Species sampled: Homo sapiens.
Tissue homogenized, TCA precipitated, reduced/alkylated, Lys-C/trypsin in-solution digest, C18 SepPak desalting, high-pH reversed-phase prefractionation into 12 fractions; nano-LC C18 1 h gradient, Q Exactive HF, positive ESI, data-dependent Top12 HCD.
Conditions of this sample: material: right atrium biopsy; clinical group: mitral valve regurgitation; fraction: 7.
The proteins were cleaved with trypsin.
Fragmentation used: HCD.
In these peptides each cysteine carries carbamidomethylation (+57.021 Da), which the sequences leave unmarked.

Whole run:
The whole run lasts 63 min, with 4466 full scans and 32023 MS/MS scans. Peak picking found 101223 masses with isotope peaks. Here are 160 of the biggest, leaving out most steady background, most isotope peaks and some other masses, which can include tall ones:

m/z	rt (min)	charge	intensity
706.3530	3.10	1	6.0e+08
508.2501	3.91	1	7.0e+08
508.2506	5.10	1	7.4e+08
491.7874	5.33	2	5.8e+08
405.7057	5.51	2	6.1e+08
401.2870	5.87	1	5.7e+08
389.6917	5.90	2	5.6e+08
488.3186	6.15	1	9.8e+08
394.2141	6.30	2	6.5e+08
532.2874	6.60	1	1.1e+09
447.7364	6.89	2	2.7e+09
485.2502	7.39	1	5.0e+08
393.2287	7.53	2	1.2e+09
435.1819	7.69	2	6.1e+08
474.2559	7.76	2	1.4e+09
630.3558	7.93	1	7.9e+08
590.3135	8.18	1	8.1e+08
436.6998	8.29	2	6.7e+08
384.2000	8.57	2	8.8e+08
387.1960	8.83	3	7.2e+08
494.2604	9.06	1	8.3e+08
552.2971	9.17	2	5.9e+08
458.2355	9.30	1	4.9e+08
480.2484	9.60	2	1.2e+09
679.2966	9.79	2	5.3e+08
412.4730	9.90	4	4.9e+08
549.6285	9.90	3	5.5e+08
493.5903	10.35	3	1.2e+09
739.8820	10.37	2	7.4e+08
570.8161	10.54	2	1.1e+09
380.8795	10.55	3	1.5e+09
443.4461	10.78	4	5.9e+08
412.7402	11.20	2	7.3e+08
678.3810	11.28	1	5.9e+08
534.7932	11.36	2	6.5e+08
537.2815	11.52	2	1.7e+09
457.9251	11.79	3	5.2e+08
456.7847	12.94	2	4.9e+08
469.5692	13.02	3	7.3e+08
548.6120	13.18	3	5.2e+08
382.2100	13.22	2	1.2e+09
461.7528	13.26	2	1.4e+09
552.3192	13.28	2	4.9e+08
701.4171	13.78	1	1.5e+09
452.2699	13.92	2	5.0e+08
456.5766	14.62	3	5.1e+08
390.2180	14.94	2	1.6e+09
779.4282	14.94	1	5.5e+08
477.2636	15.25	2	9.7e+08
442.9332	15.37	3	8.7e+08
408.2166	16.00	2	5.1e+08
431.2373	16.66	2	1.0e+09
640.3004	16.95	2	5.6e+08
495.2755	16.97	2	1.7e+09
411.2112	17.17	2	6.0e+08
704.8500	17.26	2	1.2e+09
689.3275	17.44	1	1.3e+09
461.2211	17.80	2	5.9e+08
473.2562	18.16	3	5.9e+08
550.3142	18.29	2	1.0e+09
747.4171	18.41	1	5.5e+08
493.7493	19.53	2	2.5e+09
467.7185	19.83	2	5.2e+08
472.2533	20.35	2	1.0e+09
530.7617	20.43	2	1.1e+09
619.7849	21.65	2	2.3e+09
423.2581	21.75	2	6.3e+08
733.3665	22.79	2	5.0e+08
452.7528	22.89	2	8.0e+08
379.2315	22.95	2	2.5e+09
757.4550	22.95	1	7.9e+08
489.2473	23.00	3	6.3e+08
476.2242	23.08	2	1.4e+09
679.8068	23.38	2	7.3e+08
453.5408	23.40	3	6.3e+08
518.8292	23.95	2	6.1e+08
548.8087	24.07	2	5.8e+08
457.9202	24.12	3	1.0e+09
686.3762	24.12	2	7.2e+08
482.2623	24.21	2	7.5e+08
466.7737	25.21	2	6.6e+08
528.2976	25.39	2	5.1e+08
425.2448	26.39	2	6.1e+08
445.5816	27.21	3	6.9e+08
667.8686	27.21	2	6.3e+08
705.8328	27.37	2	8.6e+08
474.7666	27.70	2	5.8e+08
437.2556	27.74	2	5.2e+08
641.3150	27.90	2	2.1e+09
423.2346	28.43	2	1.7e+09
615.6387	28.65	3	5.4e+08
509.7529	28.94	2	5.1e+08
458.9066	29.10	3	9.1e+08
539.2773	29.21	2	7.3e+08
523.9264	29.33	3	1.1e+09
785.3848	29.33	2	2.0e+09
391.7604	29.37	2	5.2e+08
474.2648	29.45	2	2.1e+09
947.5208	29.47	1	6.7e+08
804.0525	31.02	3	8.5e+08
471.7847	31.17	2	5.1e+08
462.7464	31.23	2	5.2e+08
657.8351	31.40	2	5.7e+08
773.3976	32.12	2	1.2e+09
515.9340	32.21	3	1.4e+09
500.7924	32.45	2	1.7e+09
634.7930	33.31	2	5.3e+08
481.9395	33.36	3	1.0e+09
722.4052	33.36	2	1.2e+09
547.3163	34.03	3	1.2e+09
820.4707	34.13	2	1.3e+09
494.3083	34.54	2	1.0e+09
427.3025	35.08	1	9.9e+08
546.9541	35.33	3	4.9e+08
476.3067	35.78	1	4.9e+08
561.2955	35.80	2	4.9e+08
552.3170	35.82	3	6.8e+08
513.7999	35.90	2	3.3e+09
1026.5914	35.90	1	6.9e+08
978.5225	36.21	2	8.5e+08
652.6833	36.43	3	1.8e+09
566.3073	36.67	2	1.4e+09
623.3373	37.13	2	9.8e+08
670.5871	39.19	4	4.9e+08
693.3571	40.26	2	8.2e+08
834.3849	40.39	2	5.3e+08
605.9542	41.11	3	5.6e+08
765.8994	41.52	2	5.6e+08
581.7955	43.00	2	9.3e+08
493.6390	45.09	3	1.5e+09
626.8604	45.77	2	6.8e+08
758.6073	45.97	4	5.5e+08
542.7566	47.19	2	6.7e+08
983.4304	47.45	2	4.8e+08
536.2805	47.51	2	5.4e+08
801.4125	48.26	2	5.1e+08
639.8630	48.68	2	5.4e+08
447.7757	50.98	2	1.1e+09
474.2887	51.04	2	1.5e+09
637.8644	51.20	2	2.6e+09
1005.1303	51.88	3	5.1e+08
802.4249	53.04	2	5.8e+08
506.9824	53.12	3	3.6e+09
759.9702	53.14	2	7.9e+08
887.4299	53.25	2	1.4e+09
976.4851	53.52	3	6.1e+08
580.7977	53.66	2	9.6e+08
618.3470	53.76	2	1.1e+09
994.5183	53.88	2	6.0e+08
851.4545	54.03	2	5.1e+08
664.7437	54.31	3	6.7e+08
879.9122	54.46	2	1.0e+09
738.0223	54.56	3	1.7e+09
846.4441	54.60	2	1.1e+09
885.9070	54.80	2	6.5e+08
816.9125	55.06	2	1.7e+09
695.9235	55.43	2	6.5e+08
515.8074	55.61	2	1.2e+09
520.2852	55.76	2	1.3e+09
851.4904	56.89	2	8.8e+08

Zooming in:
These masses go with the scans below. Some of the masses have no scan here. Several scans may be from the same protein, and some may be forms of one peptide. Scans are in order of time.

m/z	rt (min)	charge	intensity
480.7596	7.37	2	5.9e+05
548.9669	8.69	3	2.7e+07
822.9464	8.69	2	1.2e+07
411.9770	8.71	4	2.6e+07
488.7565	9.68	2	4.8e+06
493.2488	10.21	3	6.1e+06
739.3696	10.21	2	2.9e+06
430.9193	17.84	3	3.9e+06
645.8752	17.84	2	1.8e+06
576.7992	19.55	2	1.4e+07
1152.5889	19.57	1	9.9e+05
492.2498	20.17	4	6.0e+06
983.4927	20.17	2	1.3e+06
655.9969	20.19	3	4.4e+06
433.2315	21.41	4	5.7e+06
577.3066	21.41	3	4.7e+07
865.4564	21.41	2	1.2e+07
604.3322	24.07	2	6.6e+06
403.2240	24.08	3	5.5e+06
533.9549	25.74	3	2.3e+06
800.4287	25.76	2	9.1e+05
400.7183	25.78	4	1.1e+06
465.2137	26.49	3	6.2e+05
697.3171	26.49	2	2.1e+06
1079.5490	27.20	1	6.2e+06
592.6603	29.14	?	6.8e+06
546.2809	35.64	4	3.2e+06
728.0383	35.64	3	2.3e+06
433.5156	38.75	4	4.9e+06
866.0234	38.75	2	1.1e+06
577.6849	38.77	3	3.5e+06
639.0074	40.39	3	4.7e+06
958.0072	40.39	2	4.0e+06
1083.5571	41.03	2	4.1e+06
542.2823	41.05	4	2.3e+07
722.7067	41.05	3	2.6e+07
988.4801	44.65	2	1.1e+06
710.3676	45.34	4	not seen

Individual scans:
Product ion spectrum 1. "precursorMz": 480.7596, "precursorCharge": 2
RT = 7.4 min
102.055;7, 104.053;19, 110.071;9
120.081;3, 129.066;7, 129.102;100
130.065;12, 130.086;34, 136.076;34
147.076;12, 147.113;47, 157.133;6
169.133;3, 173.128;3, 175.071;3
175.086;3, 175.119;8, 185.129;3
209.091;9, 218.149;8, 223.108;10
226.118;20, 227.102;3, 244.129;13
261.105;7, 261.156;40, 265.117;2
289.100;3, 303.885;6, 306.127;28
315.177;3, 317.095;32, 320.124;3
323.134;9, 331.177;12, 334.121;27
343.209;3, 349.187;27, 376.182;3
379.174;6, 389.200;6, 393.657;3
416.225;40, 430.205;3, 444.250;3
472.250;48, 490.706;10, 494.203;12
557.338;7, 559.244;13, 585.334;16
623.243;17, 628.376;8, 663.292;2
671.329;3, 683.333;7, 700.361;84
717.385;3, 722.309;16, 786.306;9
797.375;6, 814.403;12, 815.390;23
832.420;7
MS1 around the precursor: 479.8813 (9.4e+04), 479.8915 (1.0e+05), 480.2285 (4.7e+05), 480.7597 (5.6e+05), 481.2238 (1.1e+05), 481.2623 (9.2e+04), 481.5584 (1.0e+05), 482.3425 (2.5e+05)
Annotation:
102.055 immonium E
129.102 y(1)-H2O
130.086 y(1)-NH3
147.113 y(1)
244.129 y(2)-NH3
261.156 y(2)
343.209 b(3)
376.182 y(3)
472.250 b(4)
557.338 a(5)
585.334 b(5)
683.333 b(6)-NH3
700.361 b(6)
797.375 b(7)-NH3
814.403 b(7)
Peptide candidates:
* RSVEIDNK (99%)

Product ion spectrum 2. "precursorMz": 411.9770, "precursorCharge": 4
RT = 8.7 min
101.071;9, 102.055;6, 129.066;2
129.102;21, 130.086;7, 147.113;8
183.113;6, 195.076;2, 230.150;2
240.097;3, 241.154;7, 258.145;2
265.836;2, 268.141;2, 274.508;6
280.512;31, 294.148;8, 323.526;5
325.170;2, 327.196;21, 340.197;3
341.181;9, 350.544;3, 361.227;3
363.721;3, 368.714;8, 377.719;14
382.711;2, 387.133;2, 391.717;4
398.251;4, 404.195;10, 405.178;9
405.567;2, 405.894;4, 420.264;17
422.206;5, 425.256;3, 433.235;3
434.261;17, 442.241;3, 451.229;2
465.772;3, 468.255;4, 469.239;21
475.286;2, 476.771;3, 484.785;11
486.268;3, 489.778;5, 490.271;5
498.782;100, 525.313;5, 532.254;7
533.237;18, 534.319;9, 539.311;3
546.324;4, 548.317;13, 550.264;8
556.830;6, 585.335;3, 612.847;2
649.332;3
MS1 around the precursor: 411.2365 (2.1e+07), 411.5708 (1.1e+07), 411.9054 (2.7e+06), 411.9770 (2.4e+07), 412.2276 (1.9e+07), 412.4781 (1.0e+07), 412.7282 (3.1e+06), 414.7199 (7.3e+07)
Annotation:
101.071 immonium Q
102.055 immonium E
129.102 y(1)-H2O
130.086 y(1)-NH3
147.113 y(1)
230.150 y(2)-CH4SO
294.148 y(2)
325.170 y(5) 2+
327.196 b(5) 2+
341.181 int. KPD
368.714 b(6)-H2O 2+
377.719 b(6) 2+
404.195 y(3)-H2O
405.178 y(3)-NH3
422.206 y(3)
425.256 b(7)-H2O 2+
434.261 b(7) 2+
486.268 y(4)-CH4SO
489.778 b(8)-H2O 2+
490.271 b(8)-NH3 2+
498.782 b(8) 2+
532.254 y(4)-H2O
533.237 y(4)-NH3
539.311 b(9)-H2O 2+
548.317 b(9) 2+
550.264 y(4)
585.335 y(5)-CH4SO
649.332 y(5)
Peptide candidates:
* RRKPDTIEVQQM(ox)K (99%)

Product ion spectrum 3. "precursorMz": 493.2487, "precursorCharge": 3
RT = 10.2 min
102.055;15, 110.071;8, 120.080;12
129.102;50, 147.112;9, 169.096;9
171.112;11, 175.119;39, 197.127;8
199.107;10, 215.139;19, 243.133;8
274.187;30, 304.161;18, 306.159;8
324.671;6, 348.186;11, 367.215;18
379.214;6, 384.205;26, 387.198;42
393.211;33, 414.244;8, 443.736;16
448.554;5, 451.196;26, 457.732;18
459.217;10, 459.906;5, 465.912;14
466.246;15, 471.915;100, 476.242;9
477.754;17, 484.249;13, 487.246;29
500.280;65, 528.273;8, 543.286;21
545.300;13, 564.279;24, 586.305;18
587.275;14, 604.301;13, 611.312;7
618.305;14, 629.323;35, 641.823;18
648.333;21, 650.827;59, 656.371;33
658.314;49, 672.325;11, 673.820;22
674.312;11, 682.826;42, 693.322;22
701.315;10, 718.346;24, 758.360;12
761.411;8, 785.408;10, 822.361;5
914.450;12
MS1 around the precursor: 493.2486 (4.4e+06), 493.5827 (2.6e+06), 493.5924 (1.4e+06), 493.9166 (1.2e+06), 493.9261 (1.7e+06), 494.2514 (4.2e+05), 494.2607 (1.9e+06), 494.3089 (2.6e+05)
Annotation:
102.055 immonium E
175.119 y(1)
215.139 a(2)
243.133 b(2)
304.161 y(2)
384.205 b(6)-H2O 2+
387.198 y(3)-CH4SO
393.211 b(6) 2+
414.244 int. REK
451.196 y(3)
457.732 b(7) 2+
471.915 precursor-CH4SO 3+
487.246 precursor-H2O 3+
500.280 a(4)
528.273 b(4)
543.286 int. EREK
564.279 y(4)
586.305 y(9)-CH4SO 2+
618.305 y(9) 2+
629.323 y(5)-CH4SO
650.827 y(10)-CH4SO 2+
656.371 b(5)
673.820 y(10)-H2O 2+
674.312 y(10)-NH3 2+
682.826 y(10) 2+
693.322 y(5)
785.408 b(6)
822.361 y(6)
914.450 b(7)
Peptide candidates:
* IEREKEELM(ox)ER (99%)
Likely also present: KKEFDINQQNSK/3 at m/z 493.59, with y(1) 147.112, y(3) 348.186, y(4) 476.242, y(5) 604.301, b(5) 648.333, y(6) 718.346

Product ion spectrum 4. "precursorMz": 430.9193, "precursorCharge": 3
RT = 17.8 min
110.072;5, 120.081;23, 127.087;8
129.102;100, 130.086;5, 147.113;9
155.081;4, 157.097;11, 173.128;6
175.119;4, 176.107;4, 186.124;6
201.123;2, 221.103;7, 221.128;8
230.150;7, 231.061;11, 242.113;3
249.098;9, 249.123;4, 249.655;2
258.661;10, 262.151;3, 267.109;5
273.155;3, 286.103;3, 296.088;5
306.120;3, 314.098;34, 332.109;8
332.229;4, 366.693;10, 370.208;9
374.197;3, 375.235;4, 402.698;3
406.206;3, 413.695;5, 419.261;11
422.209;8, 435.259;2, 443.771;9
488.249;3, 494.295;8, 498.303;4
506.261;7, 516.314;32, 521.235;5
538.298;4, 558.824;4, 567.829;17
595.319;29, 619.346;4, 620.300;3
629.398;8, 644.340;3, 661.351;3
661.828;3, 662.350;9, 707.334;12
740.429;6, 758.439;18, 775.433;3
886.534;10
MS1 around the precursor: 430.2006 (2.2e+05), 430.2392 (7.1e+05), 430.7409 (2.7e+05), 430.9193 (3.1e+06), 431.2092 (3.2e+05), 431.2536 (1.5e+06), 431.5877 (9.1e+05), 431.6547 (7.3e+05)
Annotation:
120.081 immonium F
129.102 a(2)
130.086 y(1)-NH3
147.113 y(1)
157.097 b(2)
186.124 int. GK
221.128 int. FT-CO
230.150 int. TK
242.113 int. PSG
249.123 int. FT
249.655 y(5)-H2O 2+
258.661 y(5) 2+
273.155 int. SGK
332.229 y(3)
370.208 int. PSGK
419.261 y(4)
435.259 y(8)-NH3 2+
443.771 y(8) 2+
494.295 y(9) 2+
498.303 y(5)-H2O
506.261 int. FTKE
516.314 y(5)
558.824 y(10)-H2O 2+
567.829 y(10) 2+
629.398 y(6)
644.340 b(6)-H2O
662.350 b(6)
740.429 y(7)-H2O
758.439 y(7)
775.433 b(7)
886.534 y(8)
Peptide candidates:
* GVFTKELPSGKK (99%)

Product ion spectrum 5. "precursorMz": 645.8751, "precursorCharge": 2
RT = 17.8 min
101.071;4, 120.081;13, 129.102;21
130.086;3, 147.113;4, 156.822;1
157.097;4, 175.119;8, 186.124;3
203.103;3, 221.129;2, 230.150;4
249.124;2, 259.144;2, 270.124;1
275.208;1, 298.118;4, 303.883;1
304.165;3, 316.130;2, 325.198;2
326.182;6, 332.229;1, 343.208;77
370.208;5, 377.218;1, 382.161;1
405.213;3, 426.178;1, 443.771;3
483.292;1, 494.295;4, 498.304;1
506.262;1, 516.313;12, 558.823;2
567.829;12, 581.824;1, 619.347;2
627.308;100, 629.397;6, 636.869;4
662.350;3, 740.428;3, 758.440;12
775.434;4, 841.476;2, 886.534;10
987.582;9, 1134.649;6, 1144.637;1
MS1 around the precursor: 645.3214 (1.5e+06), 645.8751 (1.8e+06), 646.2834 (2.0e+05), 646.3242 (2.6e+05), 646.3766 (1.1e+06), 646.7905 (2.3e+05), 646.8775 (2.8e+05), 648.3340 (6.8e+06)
Same neutral mass as scan 4, in a different charge state and at about the same time. The peaks in common include scan 4's y(3), y(5), y(6), y(7), y(8), y(8) 2+, y(9) 2+ and y(10) 2+.
Annotation:
120.081 immonium F
129.102 a(2)
130.086 y(1)-NH3
147.113 y(1)
157.097 b(2)
275.208 y(2)
304.165 b(3)
332.229 y(3)
370.208 int. PSGK
377.218 a(4)
405.213 b(4)
443.771 y(8) 2+
494.295 y(9) 2+
498.304 y(5)-H2O
506.262 int. FTKE
516.313 y(5)
558.823 y(10)-H2O 2+
567.829 y(10) 2+
629.397 y(6)
636.869 precursor-H2O 2+
662.350 b(6)
740.428 y(7)-H2O
758.440 y(7)
775.434 b(7)
886.534 y(8)
987.582 y(9)
1134.649 y(10)
1144.637 b(11)
Peptide candidates:
* GVFTKELPSGKK (99%)

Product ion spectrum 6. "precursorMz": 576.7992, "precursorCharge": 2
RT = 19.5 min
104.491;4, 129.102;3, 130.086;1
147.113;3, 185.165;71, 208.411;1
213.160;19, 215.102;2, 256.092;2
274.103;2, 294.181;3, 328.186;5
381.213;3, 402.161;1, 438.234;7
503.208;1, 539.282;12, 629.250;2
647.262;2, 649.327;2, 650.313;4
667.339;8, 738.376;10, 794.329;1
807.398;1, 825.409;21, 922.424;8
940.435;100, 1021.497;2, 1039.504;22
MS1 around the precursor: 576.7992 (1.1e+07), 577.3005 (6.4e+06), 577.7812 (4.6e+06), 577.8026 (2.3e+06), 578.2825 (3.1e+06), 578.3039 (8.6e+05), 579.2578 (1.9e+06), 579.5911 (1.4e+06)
Annotation:
129.102 y(1)-H2O
130.086 y(1)-NH3
147.113 y(1)
185.165 a(2)
213.160 b(2)
215.102 int. VN(deam)
256.092 int. N(deam)SA-H2O
274.103 int. N(deam)SA
294.181 y(2)
328.186 b(3)
381.213 y(3)
402.161 int. N(deam)SAQ
438.234 y(4)
539.282 y(5)
649.327 y(6)-H2O
650.313 y(6)-NH3
667.339 y(6)
738.376 y(7)
807.398 y(8)-H2O
825.409 y(8)
922.424 y(9)-H2O
940.435 y(9)
1021.497 y(10)-H2O
1039.504 y(10)
Peptide candidates:
* IVN(deam)SAQTGSFK (99%)

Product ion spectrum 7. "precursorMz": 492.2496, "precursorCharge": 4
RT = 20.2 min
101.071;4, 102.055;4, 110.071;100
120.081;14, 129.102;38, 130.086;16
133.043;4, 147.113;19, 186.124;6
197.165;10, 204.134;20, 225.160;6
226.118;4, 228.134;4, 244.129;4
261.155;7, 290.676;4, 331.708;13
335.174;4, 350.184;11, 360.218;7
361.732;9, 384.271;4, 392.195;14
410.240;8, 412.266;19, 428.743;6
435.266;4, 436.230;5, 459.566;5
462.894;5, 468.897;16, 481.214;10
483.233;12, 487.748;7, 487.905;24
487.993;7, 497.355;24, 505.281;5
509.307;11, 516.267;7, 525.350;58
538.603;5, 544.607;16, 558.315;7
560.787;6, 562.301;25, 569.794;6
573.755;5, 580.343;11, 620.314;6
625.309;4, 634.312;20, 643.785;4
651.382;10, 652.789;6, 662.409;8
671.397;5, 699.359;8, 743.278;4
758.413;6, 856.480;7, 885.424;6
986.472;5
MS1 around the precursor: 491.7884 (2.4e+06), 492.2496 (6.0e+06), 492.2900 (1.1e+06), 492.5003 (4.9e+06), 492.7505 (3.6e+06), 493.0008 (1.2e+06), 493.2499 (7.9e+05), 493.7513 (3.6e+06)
Annotation:
102.055 immonium E
110.071 immonium H
129.102 y(1)-H2O
130.086 y(1)-NH3
133.043 immonium C(cam)
147.113 y(1)
186.124 y(2)-H2O
204.134 y(2)
228.134 int. GIG
331.708 b(6) 2+
335.174 y(3)
350.184 y(7) 2+
360.218 b(7) 2+
384.271 a(4)
392.195 y(4)
412.266 b(4)
468.897 b(13) 3+
481.214 y(14) 3+
487.748 precursor-H2O 4+
487.905 b(14) 3+
487.993 precursor-NH3 4+
497.355 a(5)
505.281 y(5)
525.350 b(5)
544.607 b(16) 3+
560.787 b(11)-H2O 2+
562.301 y(6)
569.794 b(11) 2+
573.755 y(11) 2+
625.309 b(12)-H2O 2+
634.312 b(12) 2+
643.785 y(13)-H2O 2+
652.789 y(13) 2+
662.409 b(6)
699.359 y(7)
885.424 y(9)
986.472 y(10)
Peptide candidates:
* RALALHGTCTGEHGIGMGK (99%)

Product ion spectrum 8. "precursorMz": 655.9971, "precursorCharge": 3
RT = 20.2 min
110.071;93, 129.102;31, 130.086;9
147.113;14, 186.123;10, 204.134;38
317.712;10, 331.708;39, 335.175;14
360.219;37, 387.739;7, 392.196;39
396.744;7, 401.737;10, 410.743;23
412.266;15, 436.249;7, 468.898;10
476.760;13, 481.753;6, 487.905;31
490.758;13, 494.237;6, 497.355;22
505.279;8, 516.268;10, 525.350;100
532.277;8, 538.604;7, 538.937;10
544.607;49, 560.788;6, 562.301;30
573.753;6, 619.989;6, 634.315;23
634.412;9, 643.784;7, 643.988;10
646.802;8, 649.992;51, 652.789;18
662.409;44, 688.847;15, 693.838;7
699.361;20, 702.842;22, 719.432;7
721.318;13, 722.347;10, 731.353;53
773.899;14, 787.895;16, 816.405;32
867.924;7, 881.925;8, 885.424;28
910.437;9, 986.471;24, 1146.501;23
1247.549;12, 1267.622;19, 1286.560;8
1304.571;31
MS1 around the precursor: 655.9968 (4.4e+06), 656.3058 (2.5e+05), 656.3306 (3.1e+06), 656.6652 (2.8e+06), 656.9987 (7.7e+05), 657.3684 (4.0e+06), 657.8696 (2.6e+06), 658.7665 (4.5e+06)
The same neutral mass as scan 7, at another charge and at about the same time. Recurring here: scan 7's y(4), y(5), y(6), y(7), y(9), y(10), y(11) 2+ and y(13) 2+.
Annotation:
110.071 immonium H
129.102 y(1)-H2O
130.086 y(1)-NH3
147.113 y(1)
186.123 y(2)-H2O
204.134 y(2)
331.708 b(6) 2+
335.175 y(3)
360.219 b(7) 2+
392.196 y(4)
401.737 b(8)-H2O 2+
410.743 b(8) 2+
412.266 b(4)
481.753 b(9)-H2O 2+
490.758 b(9) 2+
497.355 a(5)
505.279 y(5)
525.350 b(5)
532.277 b(10)-H2O 2+
560.788 b(11)-H2O 2+
562.301 y(6)
573.753 y(11) 2+
634.315 b(12) 2+
634.412 a(6)
643.784 y(13)-H2O 2+
649.992 precursor-H2O 3+
652.789 y(13) 2+
662.409 b(6)
693.838 b(13)-H2O 2+
699.361 y(7)
702.842 b(13) 2+
719.432 b(7)
721.318 y(14) 2+
722.347 b(14)-H2O 2+
731.353 b(14) 2+
787.895 b(15) 2+
816.405 b(16) 2+
881.925 b(17) 2+
885.424 y(9)
910.437 b(18) 2+
986.471 y(10)
1146.501 y(11)
1247.549 y(12)
1267.622 b(12)
1286.560 y(13)-H2O
1304.571 y(13)
Peptide candidates:
* RALALHGTCTGEHGIGMGK (99%)

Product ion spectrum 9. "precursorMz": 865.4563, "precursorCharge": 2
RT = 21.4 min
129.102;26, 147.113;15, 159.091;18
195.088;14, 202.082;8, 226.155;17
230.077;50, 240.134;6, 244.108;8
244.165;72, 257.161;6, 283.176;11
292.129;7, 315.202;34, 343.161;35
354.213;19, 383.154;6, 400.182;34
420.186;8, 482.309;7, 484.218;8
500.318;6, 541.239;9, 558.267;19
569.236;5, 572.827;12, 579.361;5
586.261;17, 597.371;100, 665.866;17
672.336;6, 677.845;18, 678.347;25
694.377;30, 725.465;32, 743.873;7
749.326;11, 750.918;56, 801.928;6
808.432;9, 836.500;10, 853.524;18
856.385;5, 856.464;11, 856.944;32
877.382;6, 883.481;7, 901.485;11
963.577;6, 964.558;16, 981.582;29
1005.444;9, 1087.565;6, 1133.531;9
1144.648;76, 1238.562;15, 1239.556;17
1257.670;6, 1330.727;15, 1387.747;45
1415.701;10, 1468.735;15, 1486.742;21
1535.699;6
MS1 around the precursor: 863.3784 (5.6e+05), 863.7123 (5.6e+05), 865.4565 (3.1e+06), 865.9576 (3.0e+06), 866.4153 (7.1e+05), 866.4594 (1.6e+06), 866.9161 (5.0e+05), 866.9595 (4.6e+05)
Annotation:
129.102 y(1)-H2O
147.113 y(1)
159.091 immonium W
202.082 a(2)
226.155 y(2)-H2O
230.077 b(2)
244.108 int. GW
244.165 y(2)
257.161 int. QK
283.176 int. KPG
292.129 int. YQ
315.202 y(3)
343.161 b(3)
354.213 int. QKP
383.154 b(4)-NH3
400.182 b(4)
420.186 int. YQQ
500.318 y(5)
558.267 b(9)-H2O 2+
569.236 b(5)-NH3
572.827 y(10) 2+
586.261 b(5)
597.371 y(6)
665.866 y(11) 2+
694.377 y(12) 2+
725.465 y(7)
743.873 b(13) 2+
749.326 b(6)
750.918 y(13) 2+
808.432 y(14) 2+
836.500 y(8)-NH3
853.524 y(8)
856.944 precursor-NH3 2+
877.382 b(7)
964.558 y(9)-NH3
981.582 y(9)
1005.444 b(8)
1133.531 b(9)
1144.648 y(10)
1330.727 y(11)
1387.747 y(12)
1415.701 b(12)
1468.735 b(13)-H2O
1486.742 b(13)
Peptide candidates:
* NDLGWYQQKPGKAPK (99%)

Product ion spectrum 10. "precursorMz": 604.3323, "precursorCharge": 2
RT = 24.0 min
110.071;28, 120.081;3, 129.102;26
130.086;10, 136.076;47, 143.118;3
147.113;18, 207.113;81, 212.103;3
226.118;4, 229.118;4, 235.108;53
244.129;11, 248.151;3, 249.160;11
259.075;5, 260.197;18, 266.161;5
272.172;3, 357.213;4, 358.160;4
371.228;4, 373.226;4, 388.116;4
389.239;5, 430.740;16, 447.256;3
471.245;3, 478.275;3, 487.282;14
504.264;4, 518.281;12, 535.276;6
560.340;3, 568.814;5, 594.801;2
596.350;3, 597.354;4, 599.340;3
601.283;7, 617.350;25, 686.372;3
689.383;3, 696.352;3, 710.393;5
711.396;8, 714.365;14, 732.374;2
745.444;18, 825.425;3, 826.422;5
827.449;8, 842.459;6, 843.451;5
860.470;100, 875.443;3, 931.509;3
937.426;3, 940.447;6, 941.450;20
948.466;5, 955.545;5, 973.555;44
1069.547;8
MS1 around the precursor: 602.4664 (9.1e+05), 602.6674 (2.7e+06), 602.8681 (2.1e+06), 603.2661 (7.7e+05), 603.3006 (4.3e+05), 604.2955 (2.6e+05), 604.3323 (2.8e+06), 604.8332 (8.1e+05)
Annotation:
129.102 y(1)-H2O
130.086 y(1)-NH3
136.076 immonium Y
147.113 y(1)
207.113 a(2)
229.118 int. IN(deam)
235.108 b(2)
244.129 int. N(deam)K
260.197 y(2)
357.213 int. IN(deam)K
358.160 int. VEE
371.228 y(3)-H2O
373.226 y(6) 2+
389.239 y(3)
430.740 y(7) 2+
471.245 int. VEEL
478.275 y(8)-H2O 2+
487.282 y(8) 2+
518.281 y(4)
568.814 y(9) 2+
599.340 y(5)-H2O
617.350 y(5)
745.444 y(6)
842.459 y(7)-H2O
843.451 y(7)-NH3
860.470 y(7)
948.466 b(8)
955.545 y(8)-H2O
973.555 y(8)
Peptide candidates:
* AYIN(deam)KVEELK (99%)

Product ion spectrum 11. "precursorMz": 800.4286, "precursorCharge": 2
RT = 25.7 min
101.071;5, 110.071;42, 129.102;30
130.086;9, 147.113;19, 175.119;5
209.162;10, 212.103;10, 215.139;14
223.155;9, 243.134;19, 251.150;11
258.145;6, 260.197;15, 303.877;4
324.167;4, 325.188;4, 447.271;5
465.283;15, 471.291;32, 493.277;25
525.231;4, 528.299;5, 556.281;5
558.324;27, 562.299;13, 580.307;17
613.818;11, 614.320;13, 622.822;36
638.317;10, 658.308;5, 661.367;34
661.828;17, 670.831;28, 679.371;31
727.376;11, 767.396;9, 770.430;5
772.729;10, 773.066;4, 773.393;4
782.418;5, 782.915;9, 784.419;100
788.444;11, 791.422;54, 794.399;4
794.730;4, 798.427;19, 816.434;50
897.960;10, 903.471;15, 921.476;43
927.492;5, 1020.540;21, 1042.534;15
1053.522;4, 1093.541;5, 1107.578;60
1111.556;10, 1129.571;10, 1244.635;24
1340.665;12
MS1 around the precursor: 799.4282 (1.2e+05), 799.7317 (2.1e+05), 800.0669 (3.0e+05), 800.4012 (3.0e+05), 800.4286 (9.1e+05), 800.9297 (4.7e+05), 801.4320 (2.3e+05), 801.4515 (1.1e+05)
Annotation:
110.071 immonium H
129.102 y(1)-H2O
130.086 y(1)-NH3
147.113 y(1)
212.103 int. PN
215.139 a(2)
223.155 int. LH-CO
243.134 b(2)
251.150 int. LH
260.197 y(2)
324.167 int. HSV
325.188 int. PNL
465.283 a(4)
471.291 y(4)
493.277 b(4)
525.231 int. PESPN
556.281 b(10)-H2O 2+
558.324 y(5)
562.299 b(5)-H2O
580.307 b(5)
622.822 y(11) 2+
638.317 int. PESPNL
661.367 b(6)-H2O
661.828 b(12)-H2O 2+
670.831 b(12) 2+
679.371 b(6)
727.376 b(13) 2+
767.396 y(7)-NH3
784.419 y(7)
788.444 a(7)
791.422 precursor-H2O 2+
798.427 b(7)-H2O
816.434 b(7)
903.471 y(8)-H2O
921.476 y(8)
1020.540 y(9)
1042.534 b(9)
1107.578 y(10)
1111.556 b(10)-H2O
1129.571 b(10)
1244.635 y(11)
1340.665 b(12)
Peptide candidates:
* ELLHSVHPESPNLK (99%)

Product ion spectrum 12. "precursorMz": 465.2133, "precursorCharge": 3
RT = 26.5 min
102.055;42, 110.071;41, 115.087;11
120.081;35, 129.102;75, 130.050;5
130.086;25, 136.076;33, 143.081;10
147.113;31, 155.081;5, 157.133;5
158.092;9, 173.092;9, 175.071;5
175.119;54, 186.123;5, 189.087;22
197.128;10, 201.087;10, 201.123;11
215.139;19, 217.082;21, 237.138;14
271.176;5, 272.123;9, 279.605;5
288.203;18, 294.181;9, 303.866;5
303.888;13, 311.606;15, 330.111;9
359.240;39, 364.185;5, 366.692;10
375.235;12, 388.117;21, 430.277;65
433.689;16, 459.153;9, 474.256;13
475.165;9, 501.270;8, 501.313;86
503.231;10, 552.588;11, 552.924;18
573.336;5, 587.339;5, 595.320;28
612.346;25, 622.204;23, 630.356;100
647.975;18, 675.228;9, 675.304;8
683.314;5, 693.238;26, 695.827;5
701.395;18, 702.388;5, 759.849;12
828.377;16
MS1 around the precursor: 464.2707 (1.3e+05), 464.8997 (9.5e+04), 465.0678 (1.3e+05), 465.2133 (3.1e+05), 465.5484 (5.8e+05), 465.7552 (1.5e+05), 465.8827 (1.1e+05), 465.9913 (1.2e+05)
Annotation:
102.055 immonium E
115.087 int. AA-CO
143.081 int. AA
158.092 y(1)-NH3
173.092 int. AE-CO
175.119 y(1)
189.087 a(2)
201.087 int. AE
217.082 b(2)
271.176 y(2)-NH3
272.123 int. AAE
288.203 y(2)
359.240 y(3)
430.277 y(4)
475.165 b(4)
501.313 y(5)
612.346 y(6)-H2O
622.204 b(5)
630.356 y(6)
675.228 b(6)-H2O
693.238 b(6)
701.395 y(7)
Peptide candidates:
* SEEEM(ox)AAEAAALR (99%)

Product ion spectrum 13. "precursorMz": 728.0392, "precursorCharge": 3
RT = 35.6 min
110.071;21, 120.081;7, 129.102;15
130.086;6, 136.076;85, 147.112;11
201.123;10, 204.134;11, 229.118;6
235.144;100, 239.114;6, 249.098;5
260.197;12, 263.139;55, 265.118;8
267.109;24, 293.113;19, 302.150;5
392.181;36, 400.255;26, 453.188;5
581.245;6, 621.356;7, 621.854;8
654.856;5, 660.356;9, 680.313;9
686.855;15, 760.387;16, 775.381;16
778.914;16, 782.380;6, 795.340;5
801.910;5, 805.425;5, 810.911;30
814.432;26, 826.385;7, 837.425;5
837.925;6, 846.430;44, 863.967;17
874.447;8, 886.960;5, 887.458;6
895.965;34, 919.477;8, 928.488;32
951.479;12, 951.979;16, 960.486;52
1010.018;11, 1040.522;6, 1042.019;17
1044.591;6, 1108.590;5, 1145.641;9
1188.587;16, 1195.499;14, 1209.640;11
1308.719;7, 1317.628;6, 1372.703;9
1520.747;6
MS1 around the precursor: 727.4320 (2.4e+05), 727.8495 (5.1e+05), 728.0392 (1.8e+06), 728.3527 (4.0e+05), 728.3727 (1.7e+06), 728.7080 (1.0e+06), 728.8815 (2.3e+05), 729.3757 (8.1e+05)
Annotation:
120.081 immonium F
129.102 y(1)-H2O
130.086 y(1)-NH3
136.076 immonium Y
147.112 y(1)
201.123 int. EV-CO
204.134 y(2)
229.118 int. EV
235.144 a(2)
263.139 b(2)
265.118 int. YT
293.113 int. YE
392.181 b(3)
400.255 y(4)
581.245 int. M(ox)YNR
654.856 y(11)-CH4SO 2+
686.855 y(11) 2+
760.387 y(12) 2+
778.914 y(13)-CH4SO 2+
801.910 y(13)-H2O 2+
810.911 y(13) 2+
814.432 y(14)-CH4SO 2+
837.425 y(14)-H2O 2+
837.925 y(14)-NH3 2+
846.430 y(14) 2+
863.967 y(15)-CH4SO 2+
886.960 y(15)-H2O 2+
887.458 y(15)-NH3 2+
895.965 y(15) 2+
928.488 y(16)-CH4SO 2+
951.479 y(16)-H2O 2+
951.979 y(16)-NH3 2+
960.486 y(16) 2+
1010.018 y(17)-CH4SO 2+
1042.019 y(17) 2+
1044.591 y(9)-CH4SO
1108.590 y(9)
1145.641 y(10)-CH4SO
1209.640 y(10)
1372.703 y(11)
Peptide candidates:
* VYEVATFYTM(ox)YNRKPVGK (99%)

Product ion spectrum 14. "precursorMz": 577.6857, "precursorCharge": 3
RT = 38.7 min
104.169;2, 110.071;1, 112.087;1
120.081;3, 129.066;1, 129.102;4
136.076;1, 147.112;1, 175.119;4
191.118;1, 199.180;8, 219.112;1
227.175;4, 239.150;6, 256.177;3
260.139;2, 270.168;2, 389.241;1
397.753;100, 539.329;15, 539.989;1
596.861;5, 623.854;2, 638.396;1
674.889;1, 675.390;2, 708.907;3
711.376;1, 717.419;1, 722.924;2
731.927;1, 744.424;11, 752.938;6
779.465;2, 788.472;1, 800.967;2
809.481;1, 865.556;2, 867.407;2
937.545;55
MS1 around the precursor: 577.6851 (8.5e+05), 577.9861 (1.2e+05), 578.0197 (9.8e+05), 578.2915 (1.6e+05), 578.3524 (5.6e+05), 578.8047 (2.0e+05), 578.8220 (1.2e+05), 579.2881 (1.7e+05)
Annotation:
112.087 immonium R-NH3
129.066 int. AG
175.119 y(1)
199.180 a(2)
227.175 b(2)
256.177 int. VR
270.168 y(5) 2+
389.241 y(7)-NH3 2+
397.753 y(7) 2+
539.329 y(5)
539.989 y(15) 3+
596.861 b(11) 2+
623.854 y(11)-NH3 2+
708.907 y(13)-NH3 2+
717.419 y(13) 2+
744.424 y(14)-NH3 2+
752.938 y(14) 2+
800.967 y(15)-NH3 2+
809.481 y(15) 2+
937.545 b(9)
Peptide candidates:
* LLAGLTRPDVRPPLGR (90%)

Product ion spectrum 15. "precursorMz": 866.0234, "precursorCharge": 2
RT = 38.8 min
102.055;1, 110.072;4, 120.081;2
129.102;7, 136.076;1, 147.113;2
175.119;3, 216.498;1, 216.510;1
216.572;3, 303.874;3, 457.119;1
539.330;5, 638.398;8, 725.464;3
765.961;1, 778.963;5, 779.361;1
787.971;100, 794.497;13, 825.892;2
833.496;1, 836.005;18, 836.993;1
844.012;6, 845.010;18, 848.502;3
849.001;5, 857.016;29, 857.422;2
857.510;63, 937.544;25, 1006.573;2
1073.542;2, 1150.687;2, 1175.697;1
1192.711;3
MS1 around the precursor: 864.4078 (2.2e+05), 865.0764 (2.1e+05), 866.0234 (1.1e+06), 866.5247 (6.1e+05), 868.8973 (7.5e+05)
Same neutral mass as scan 14, in a different charge state and at about the same time. Recurring here: that scan's b(9), y(1) and y(5).
Annotation:
175.119 y(1)
539.330 y(5)
725.464 b(7)
778.963 b(15) 2+
794.497 y(7)
857.016 precursor-H2O 2+
857.510 precursor-NH3 2+
937.544 b(9)
1006.573 y(9)
1175.697 b(11)-NH3
1192.711 b(11)
Peptide candidates:
* LLAGLTRPDVRPPLGR (90%)

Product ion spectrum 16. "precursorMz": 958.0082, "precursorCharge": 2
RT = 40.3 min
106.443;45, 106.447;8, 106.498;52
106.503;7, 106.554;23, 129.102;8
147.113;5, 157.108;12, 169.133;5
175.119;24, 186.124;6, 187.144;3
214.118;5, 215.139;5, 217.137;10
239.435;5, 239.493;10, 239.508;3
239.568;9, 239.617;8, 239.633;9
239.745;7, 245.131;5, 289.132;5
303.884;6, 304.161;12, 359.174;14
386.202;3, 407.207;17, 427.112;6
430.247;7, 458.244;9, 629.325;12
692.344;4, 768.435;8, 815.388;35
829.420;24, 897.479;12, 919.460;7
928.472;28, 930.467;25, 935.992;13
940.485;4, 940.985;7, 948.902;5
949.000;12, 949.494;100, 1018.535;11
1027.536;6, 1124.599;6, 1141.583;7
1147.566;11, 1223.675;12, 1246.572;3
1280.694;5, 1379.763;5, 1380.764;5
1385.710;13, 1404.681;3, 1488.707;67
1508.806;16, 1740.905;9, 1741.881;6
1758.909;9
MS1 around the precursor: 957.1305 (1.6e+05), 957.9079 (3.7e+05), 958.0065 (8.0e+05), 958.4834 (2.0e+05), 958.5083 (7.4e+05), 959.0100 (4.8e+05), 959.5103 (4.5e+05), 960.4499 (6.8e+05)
Annotation:
157.108 y(1)-H2O
175.119 y(1)
289.132 y(2)-NH3
407.207 y(3)
692.344 y(6)
768.435 b(6)
897.479 b(7)
919.460 y(9)
949.000 precursor-H2O 2+
949.494 precursor-NH3 2+
1018.535 y(10)
1124.599 b(10)
1223.675 b(11)
1280.694 b(12)
1379.763 b(13)
1380.764 b(13) iso1
1404.681 y(13)
1508.806 b(14)
1740.905 b(16)
1741.881 y(16)-NH3
1758.909 y(16)
Peptide candidates:
* RQLLQEEVGAVGVETMR (99%)

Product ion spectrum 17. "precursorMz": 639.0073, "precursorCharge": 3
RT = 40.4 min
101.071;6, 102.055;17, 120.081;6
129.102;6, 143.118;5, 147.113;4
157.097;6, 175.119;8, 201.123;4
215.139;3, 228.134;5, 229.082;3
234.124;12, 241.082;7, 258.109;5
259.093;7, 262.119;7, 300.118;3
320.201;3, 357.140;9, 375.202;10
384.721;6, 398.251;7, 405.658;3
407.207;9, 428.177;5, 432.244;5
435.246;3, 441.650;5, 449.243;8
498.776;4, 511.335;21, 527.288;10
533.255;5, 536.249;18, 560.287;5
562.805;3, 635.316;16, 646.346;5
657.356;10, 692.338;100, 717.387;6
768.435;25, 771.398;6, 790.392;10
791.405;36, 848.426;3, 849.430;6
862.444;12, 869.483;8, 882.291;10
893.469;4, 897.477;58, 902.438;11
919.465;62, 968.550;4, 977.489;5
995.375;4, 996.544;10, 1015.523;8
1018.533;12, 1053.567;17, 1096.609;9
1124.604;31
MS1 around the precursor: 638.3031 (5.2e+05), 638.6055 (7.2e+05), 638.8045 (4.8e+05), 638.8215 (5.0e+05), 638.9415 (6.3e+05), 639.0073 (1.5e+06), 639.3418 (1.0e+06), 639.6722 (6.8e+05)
Same neutral mass as scan 16, at another charge and at about the same time. Shared peaks include scan 16's b(6), b(7), b(10), y(1), y(3), y(6), y(9) and y(10).
Annotation:
101.071 immonium Q
102.055 immonium E
129.102 int. VG-CO
157.097 int. VG
175.119 y(1)
228.134 int. VGA
241.082 int. EE-H2O
258.109 int. QE
259.093 int. EE
320.201 b(5) 2+
384.721 b(6) 2+
398.251 b(3)
407.207 y(3)
449.243 b(7) 2+
498.776 b(8) 2+
511.335 b(4)
527.288 b(9) 2+
536.249 y(4)
562.805 b(10) 2+
635.316 y(5)
692.338 y(6)
768.435 b(6)
791.405 y(7)
862.444 y(8)
869.483 a(7)
897.477 b(7)
902.438 y(9)-NH3
919.465 y(9)
968.550 a(8)
996.544 b(8)
1018.533 y(10)
1053.567 b(9)
1096.609 a(10)
1124.604 b(10)
Peptide candidates:
* RQLLQEEVGAVGVETMR (99%)

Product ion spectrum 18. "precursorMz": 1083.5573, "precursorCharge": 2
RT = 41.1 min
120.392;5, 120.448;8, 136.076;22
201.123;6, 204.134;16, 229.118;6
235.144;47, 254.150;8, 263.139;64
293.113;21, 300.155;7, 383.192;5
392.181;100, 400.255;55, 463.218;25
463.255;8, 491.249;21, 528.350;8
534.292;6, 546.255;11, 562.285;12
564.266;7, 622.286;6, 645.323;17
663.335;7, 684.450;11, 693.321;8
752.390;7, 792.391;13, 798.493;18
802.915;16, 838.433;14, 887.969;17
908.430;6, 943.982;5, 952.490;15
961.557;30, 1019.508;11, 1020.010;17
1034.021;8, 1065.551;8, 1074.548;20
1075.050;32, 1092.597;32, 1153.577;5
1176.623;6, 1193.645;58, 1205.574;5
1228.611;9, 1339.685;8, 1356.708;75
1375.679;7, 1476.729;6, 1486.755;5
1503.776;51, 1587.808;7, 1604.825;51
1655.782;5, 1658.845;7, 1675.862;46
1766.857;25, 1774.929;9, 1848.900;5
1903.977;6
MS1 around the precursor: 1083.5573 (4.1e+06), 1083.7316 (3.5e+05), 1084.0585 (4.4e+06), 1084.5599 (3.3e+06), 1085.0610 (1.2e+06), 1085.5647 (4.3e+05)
Against scan 13, this peptide measures about 16.00 Da lighter. The peaks in common include that scan's b(2), b(3), y(2) and y(4). Shifted by that mass, divided by the ion's charge: that scan's y(9) to 1092.597, y(10) to 1193.645, y(11) to 1356.708, y(12) 2+ to 752.390, y(13) 2+ to 802.915.
Annotation:
136.076 immonium Y
201.123 int. EV-CO
204.134 y(2)
229.118 int. EV
235.144 a(2)
254.150 int. PVG
263.139 b(2)
293.113 int. YE
300.155 int. EVA
392.181 b(3)
400.255 y(4)
463.218 int. YEVA
463.255 a(4)
491.249 b(4)
528.350 y(5)
534.292 a(5)
562.285 b(5)
645.323 b(6)-H2O
663.335 b(6)
684.450 y(6)
752.390 y(12) 2+
792.391 b(7)-H2O
798.493 y(7)
802.915 y(13) 2+
838.433 y(14) 2+
887.969 y(15) 2+
943.982 y(16)-NH3 2+
952.490 y(16) 2+
961.557 y(8)
1034.021 y(17) 2+
1074.548 precursor-H2O 2+
1075.050 precursor-NH3 2+
1092.597 y(9)
1176.623 y(10)-NH3
1193.645 y(10)
1339.685 y(11)-NH3
1356.708 y(11)
1486.755 y(12)-NH3
1503.776 y(12)
1587.808 y(13)-NH3
1604.825 y(13)
1658.845 y(14)-NH3
1675.862 y(14)
1766.857 b(14)
1774.929 y(15)
1903.977 y(16)
Peptide candidates:
* VYEVATFYTMYNRKPVGK (99%)

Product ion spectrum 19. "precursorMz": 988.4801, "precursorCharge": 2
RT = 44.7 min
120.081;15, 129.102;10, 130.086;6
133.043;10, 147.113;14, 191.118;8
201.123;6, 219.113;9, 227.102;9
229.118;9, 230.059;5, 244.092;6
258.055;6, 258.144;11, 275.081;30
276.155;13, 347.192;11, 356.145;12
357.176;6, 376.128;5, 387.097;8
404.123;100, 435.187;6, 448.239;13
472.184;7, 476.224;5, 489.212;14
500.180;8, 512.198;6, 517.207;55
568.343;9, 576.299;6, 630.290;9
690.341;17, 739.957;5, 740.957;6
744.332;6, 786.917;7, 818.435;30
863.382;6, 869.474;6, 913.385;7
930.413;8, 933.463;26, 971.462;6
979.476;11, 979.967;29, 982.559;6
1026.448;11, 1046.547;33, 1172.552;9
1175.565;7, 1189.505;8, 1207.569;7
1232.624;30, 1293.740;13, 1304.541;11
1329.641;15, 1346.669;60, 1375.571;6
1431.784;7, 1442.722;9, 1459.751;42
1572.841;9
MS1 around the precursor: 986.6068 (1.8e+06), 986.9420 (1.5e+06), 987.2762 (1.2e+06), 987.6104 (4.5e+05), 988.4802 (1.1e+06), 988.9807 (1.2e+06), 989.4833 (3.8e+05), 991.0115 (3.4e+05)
Annotation:
129.102 y(1)-H2O
130.086 y(1)-NH3
133.043 a(1)
147.113 y(1)
201.123 int. LD-CO
229.118 int. LD
244.092 int. NE
258.055 b(2)-NH3
258.144 y(2)-H2O
275.081 b(2)
276.155 y(2)
347.192 y(3)
357.176 int. NEI
376.128 a(3)
387.097 b(3)-NH3
404.123 b(3)
448.239 y(4)
489.212 a(4)
500.180 b(4)-NH3
517.207 b(4)
576.299 y(5)
630.290 b(5)
690.341 y(6)
744.332 b(6)
786.917 y(13) 2+
818.435 y(7)
913.385 b(7)-NH3
930.413 b(7)
933.463 y(8)
979.476 precursor-H2O 2+
979.967 precursor-NH3 2+
1046.547 y(9)
1232.624 y(10)
1329.641 y(11)-NH3
1346.669 y(11)
1442.722 y(12)-NH3
1459.751 y(12)
1572.841 y(13)
Peptide candidates:
* CNEIINWLDKNQTAEK (99%)

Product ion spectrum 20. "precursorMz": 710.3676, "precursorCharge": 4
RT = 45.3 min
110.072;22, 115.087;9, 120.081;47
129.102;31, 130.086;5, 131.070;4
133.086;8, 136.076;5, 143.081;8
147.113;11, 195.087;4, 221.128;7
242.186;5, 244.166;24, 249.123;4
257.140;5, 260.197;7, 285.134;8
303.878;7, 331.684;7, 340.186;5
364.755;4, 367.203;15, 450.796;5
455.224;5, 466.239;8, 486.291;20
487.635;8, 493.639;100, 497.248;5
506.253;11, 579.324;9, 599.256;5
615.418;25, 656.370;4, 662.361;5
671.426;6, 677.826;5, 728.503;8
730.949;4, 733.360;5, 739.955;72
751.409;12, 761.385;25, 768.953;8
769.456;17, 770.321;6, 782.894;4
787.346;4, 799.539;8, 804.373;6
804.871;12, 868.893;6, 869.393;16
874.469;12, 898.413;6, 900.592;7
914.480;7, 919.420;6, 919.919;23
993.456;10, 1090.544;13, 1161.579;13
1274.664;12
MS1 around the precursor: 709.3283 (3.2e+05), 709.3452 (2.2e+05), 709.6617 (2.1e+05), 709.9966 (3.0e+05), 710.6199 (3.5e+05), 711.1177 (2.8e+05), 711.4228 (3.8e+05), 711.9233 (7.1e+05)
Annotation:
110.072 immonium H
120.081 immonium F
129.102 y(1)-H2O
130.086 y(1)-NH3
147.113 y(1)
242.186 y(2)-H2O
257.140 a(2)
260.197 y(2)
285.134 b(2)
340.186 int. PEL
455.224 int. PDNK
486.291 y(4)
497.248 b(9)-H2O 2+
506.253 b(9) 2+
599.256 b(5)
733.360 b(13) 2+
761.385 y(7)
770.321 b(7)
782.894 b(14) 2+
874.469 y(8)
898.413 b(8)
914.480 y(17) 2+
1090.544 y(10)
1161.579 y(11)
1274.664 y(12)
Peptide candidates:
* HFEANNGKLPDNKVIASELGSMPELK (99%)

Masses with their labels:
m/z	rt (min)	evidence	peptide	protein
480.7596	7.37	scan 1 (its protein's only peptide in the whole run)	RSVEIDNK	YME1L1 (rests on one peptide)
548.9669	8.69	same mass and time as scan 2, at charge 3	RRKPDTIEVQQM(ox)K	MSN (or a close relative)
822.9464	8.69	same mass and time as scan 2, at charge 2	RRKPDTIEVQQM(ox)K	MSN (or a close relative)
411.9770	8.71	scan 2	RRKPDTIEVQQM(ox)K	MSN (or a close relative)
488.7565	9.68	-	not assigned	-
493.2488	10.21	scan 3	IEREKEELM(ox)ER	MSN (or a close relative)
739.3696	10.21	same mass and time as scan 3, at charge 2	IEREKEELM(ox)ER	MSN (or a close relative)
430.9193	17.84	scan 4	GVFTKELPSGKK	PRDX6
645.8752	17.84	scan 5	GVFTKELPSGKK	PRDX6
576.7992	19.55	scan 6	IVN(deam)SAQTGSFK	ATP5MG
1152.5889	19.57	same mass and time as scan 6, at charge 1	IVN(deam)SAQTGSFK	ATP5MG
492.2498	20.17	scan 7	RALALHGTCTGEHGIGMGK	LDHD
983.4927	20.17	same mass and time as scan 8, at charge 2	RALALHGTCTGEHGIGMGK	LDHD
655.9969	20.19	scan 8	RALALHGTCTGEHGIGMGK	LDHD
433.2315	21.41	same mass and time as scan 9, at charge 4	NDLGWYQQKPGKAPK	IGKV1-6 (or a close relative)
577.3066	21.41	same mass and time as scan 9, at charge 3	NDLGWYQQKPGKAPK	IGKV1-6 (or a close relative)
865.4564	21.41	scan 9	NDLGWYQQKPGKAPK	IGKV1-6 (or a close relative)
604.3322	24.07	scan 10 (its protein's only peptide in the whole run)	AYIN(deam)KVEELK	DBI (rests on one peptide)
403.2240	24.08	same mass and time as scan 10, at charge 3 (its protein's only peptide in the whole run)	AYIN(deam)KVEELK	DBI (rests on one peptide)
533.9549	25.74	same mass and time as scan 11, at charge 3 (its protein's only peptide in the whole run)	ELLHSVHPESPNLK	MTMR6 (rests on one peptide)
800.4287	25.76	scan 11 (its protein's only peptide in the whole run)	ELLHSVHPESPNLK	MTMR6 (rests on one peptide)
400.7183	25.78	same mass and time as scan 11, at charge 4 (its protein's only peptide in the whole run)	ELLHSVHPESPNLK	MTMR6 (rests on one peptide)
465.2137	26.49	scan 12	SEEEM(ox)AAEAAALR	FHIT
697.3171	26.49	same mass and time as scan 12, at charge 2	SEEEM(ox)AAEAAALR	FHIT
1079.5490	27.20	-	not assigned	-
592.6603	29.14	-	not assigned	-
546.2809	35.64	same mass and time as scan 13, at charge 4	VYEVATFYTM(ox)YNRKPVGK	NDUFV2
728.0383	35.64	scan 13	VYEVATFYTM(ox)YNRKPVGK	NDUFV2
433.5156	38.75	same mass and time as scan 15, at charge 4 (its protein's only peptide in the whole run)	LLAGLTRPDVRPPLGR	SEPHS2 (rests on one peptide)
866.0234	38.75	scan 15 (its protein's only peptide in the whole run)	LLAGLTRPDVRPPLGR	SEPHS2 (rests on one peptide)
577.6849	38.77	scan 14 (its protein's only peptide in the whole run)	LLAGLTRPDVRPPLGR	SEPHS2 (rests on one peptide)
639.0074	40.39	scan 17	RQLLQEEVGAVGVETMR	LDHD
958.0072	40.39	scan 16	RQLLQEEVGAVGVETMR	LDHD
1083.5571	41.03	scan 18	VYEVATFYTMYNRKPVGK	NDUFV2
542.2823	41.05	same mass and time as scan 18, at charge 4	VYEVATFYTMYNRKPVGK	NDUFV2
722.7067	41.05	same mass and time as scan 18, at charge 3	VYEVATFYTMYNRKPVGK	NDUFV2
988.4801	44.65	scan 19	CNEIINWLDKNQTAEK	HSPA8
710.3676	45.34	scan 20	HFEANNGKLPDNKVIASELGSMPELK	LARS1

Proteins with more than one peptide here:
- Scans 2 and 3: 2 peptides of Moesin (MSN, P26038). These scans cover residues 294-306 and 340-350 of its 577 residues. Each could also come from a close relative.
- Scans 7, 8, 16 and 17: 2 peptides of Probable D-lactate dehydrogenase, mitochondrial (LDHD, Q86WU2). These scans cover residues 454-489 of its 507 residues.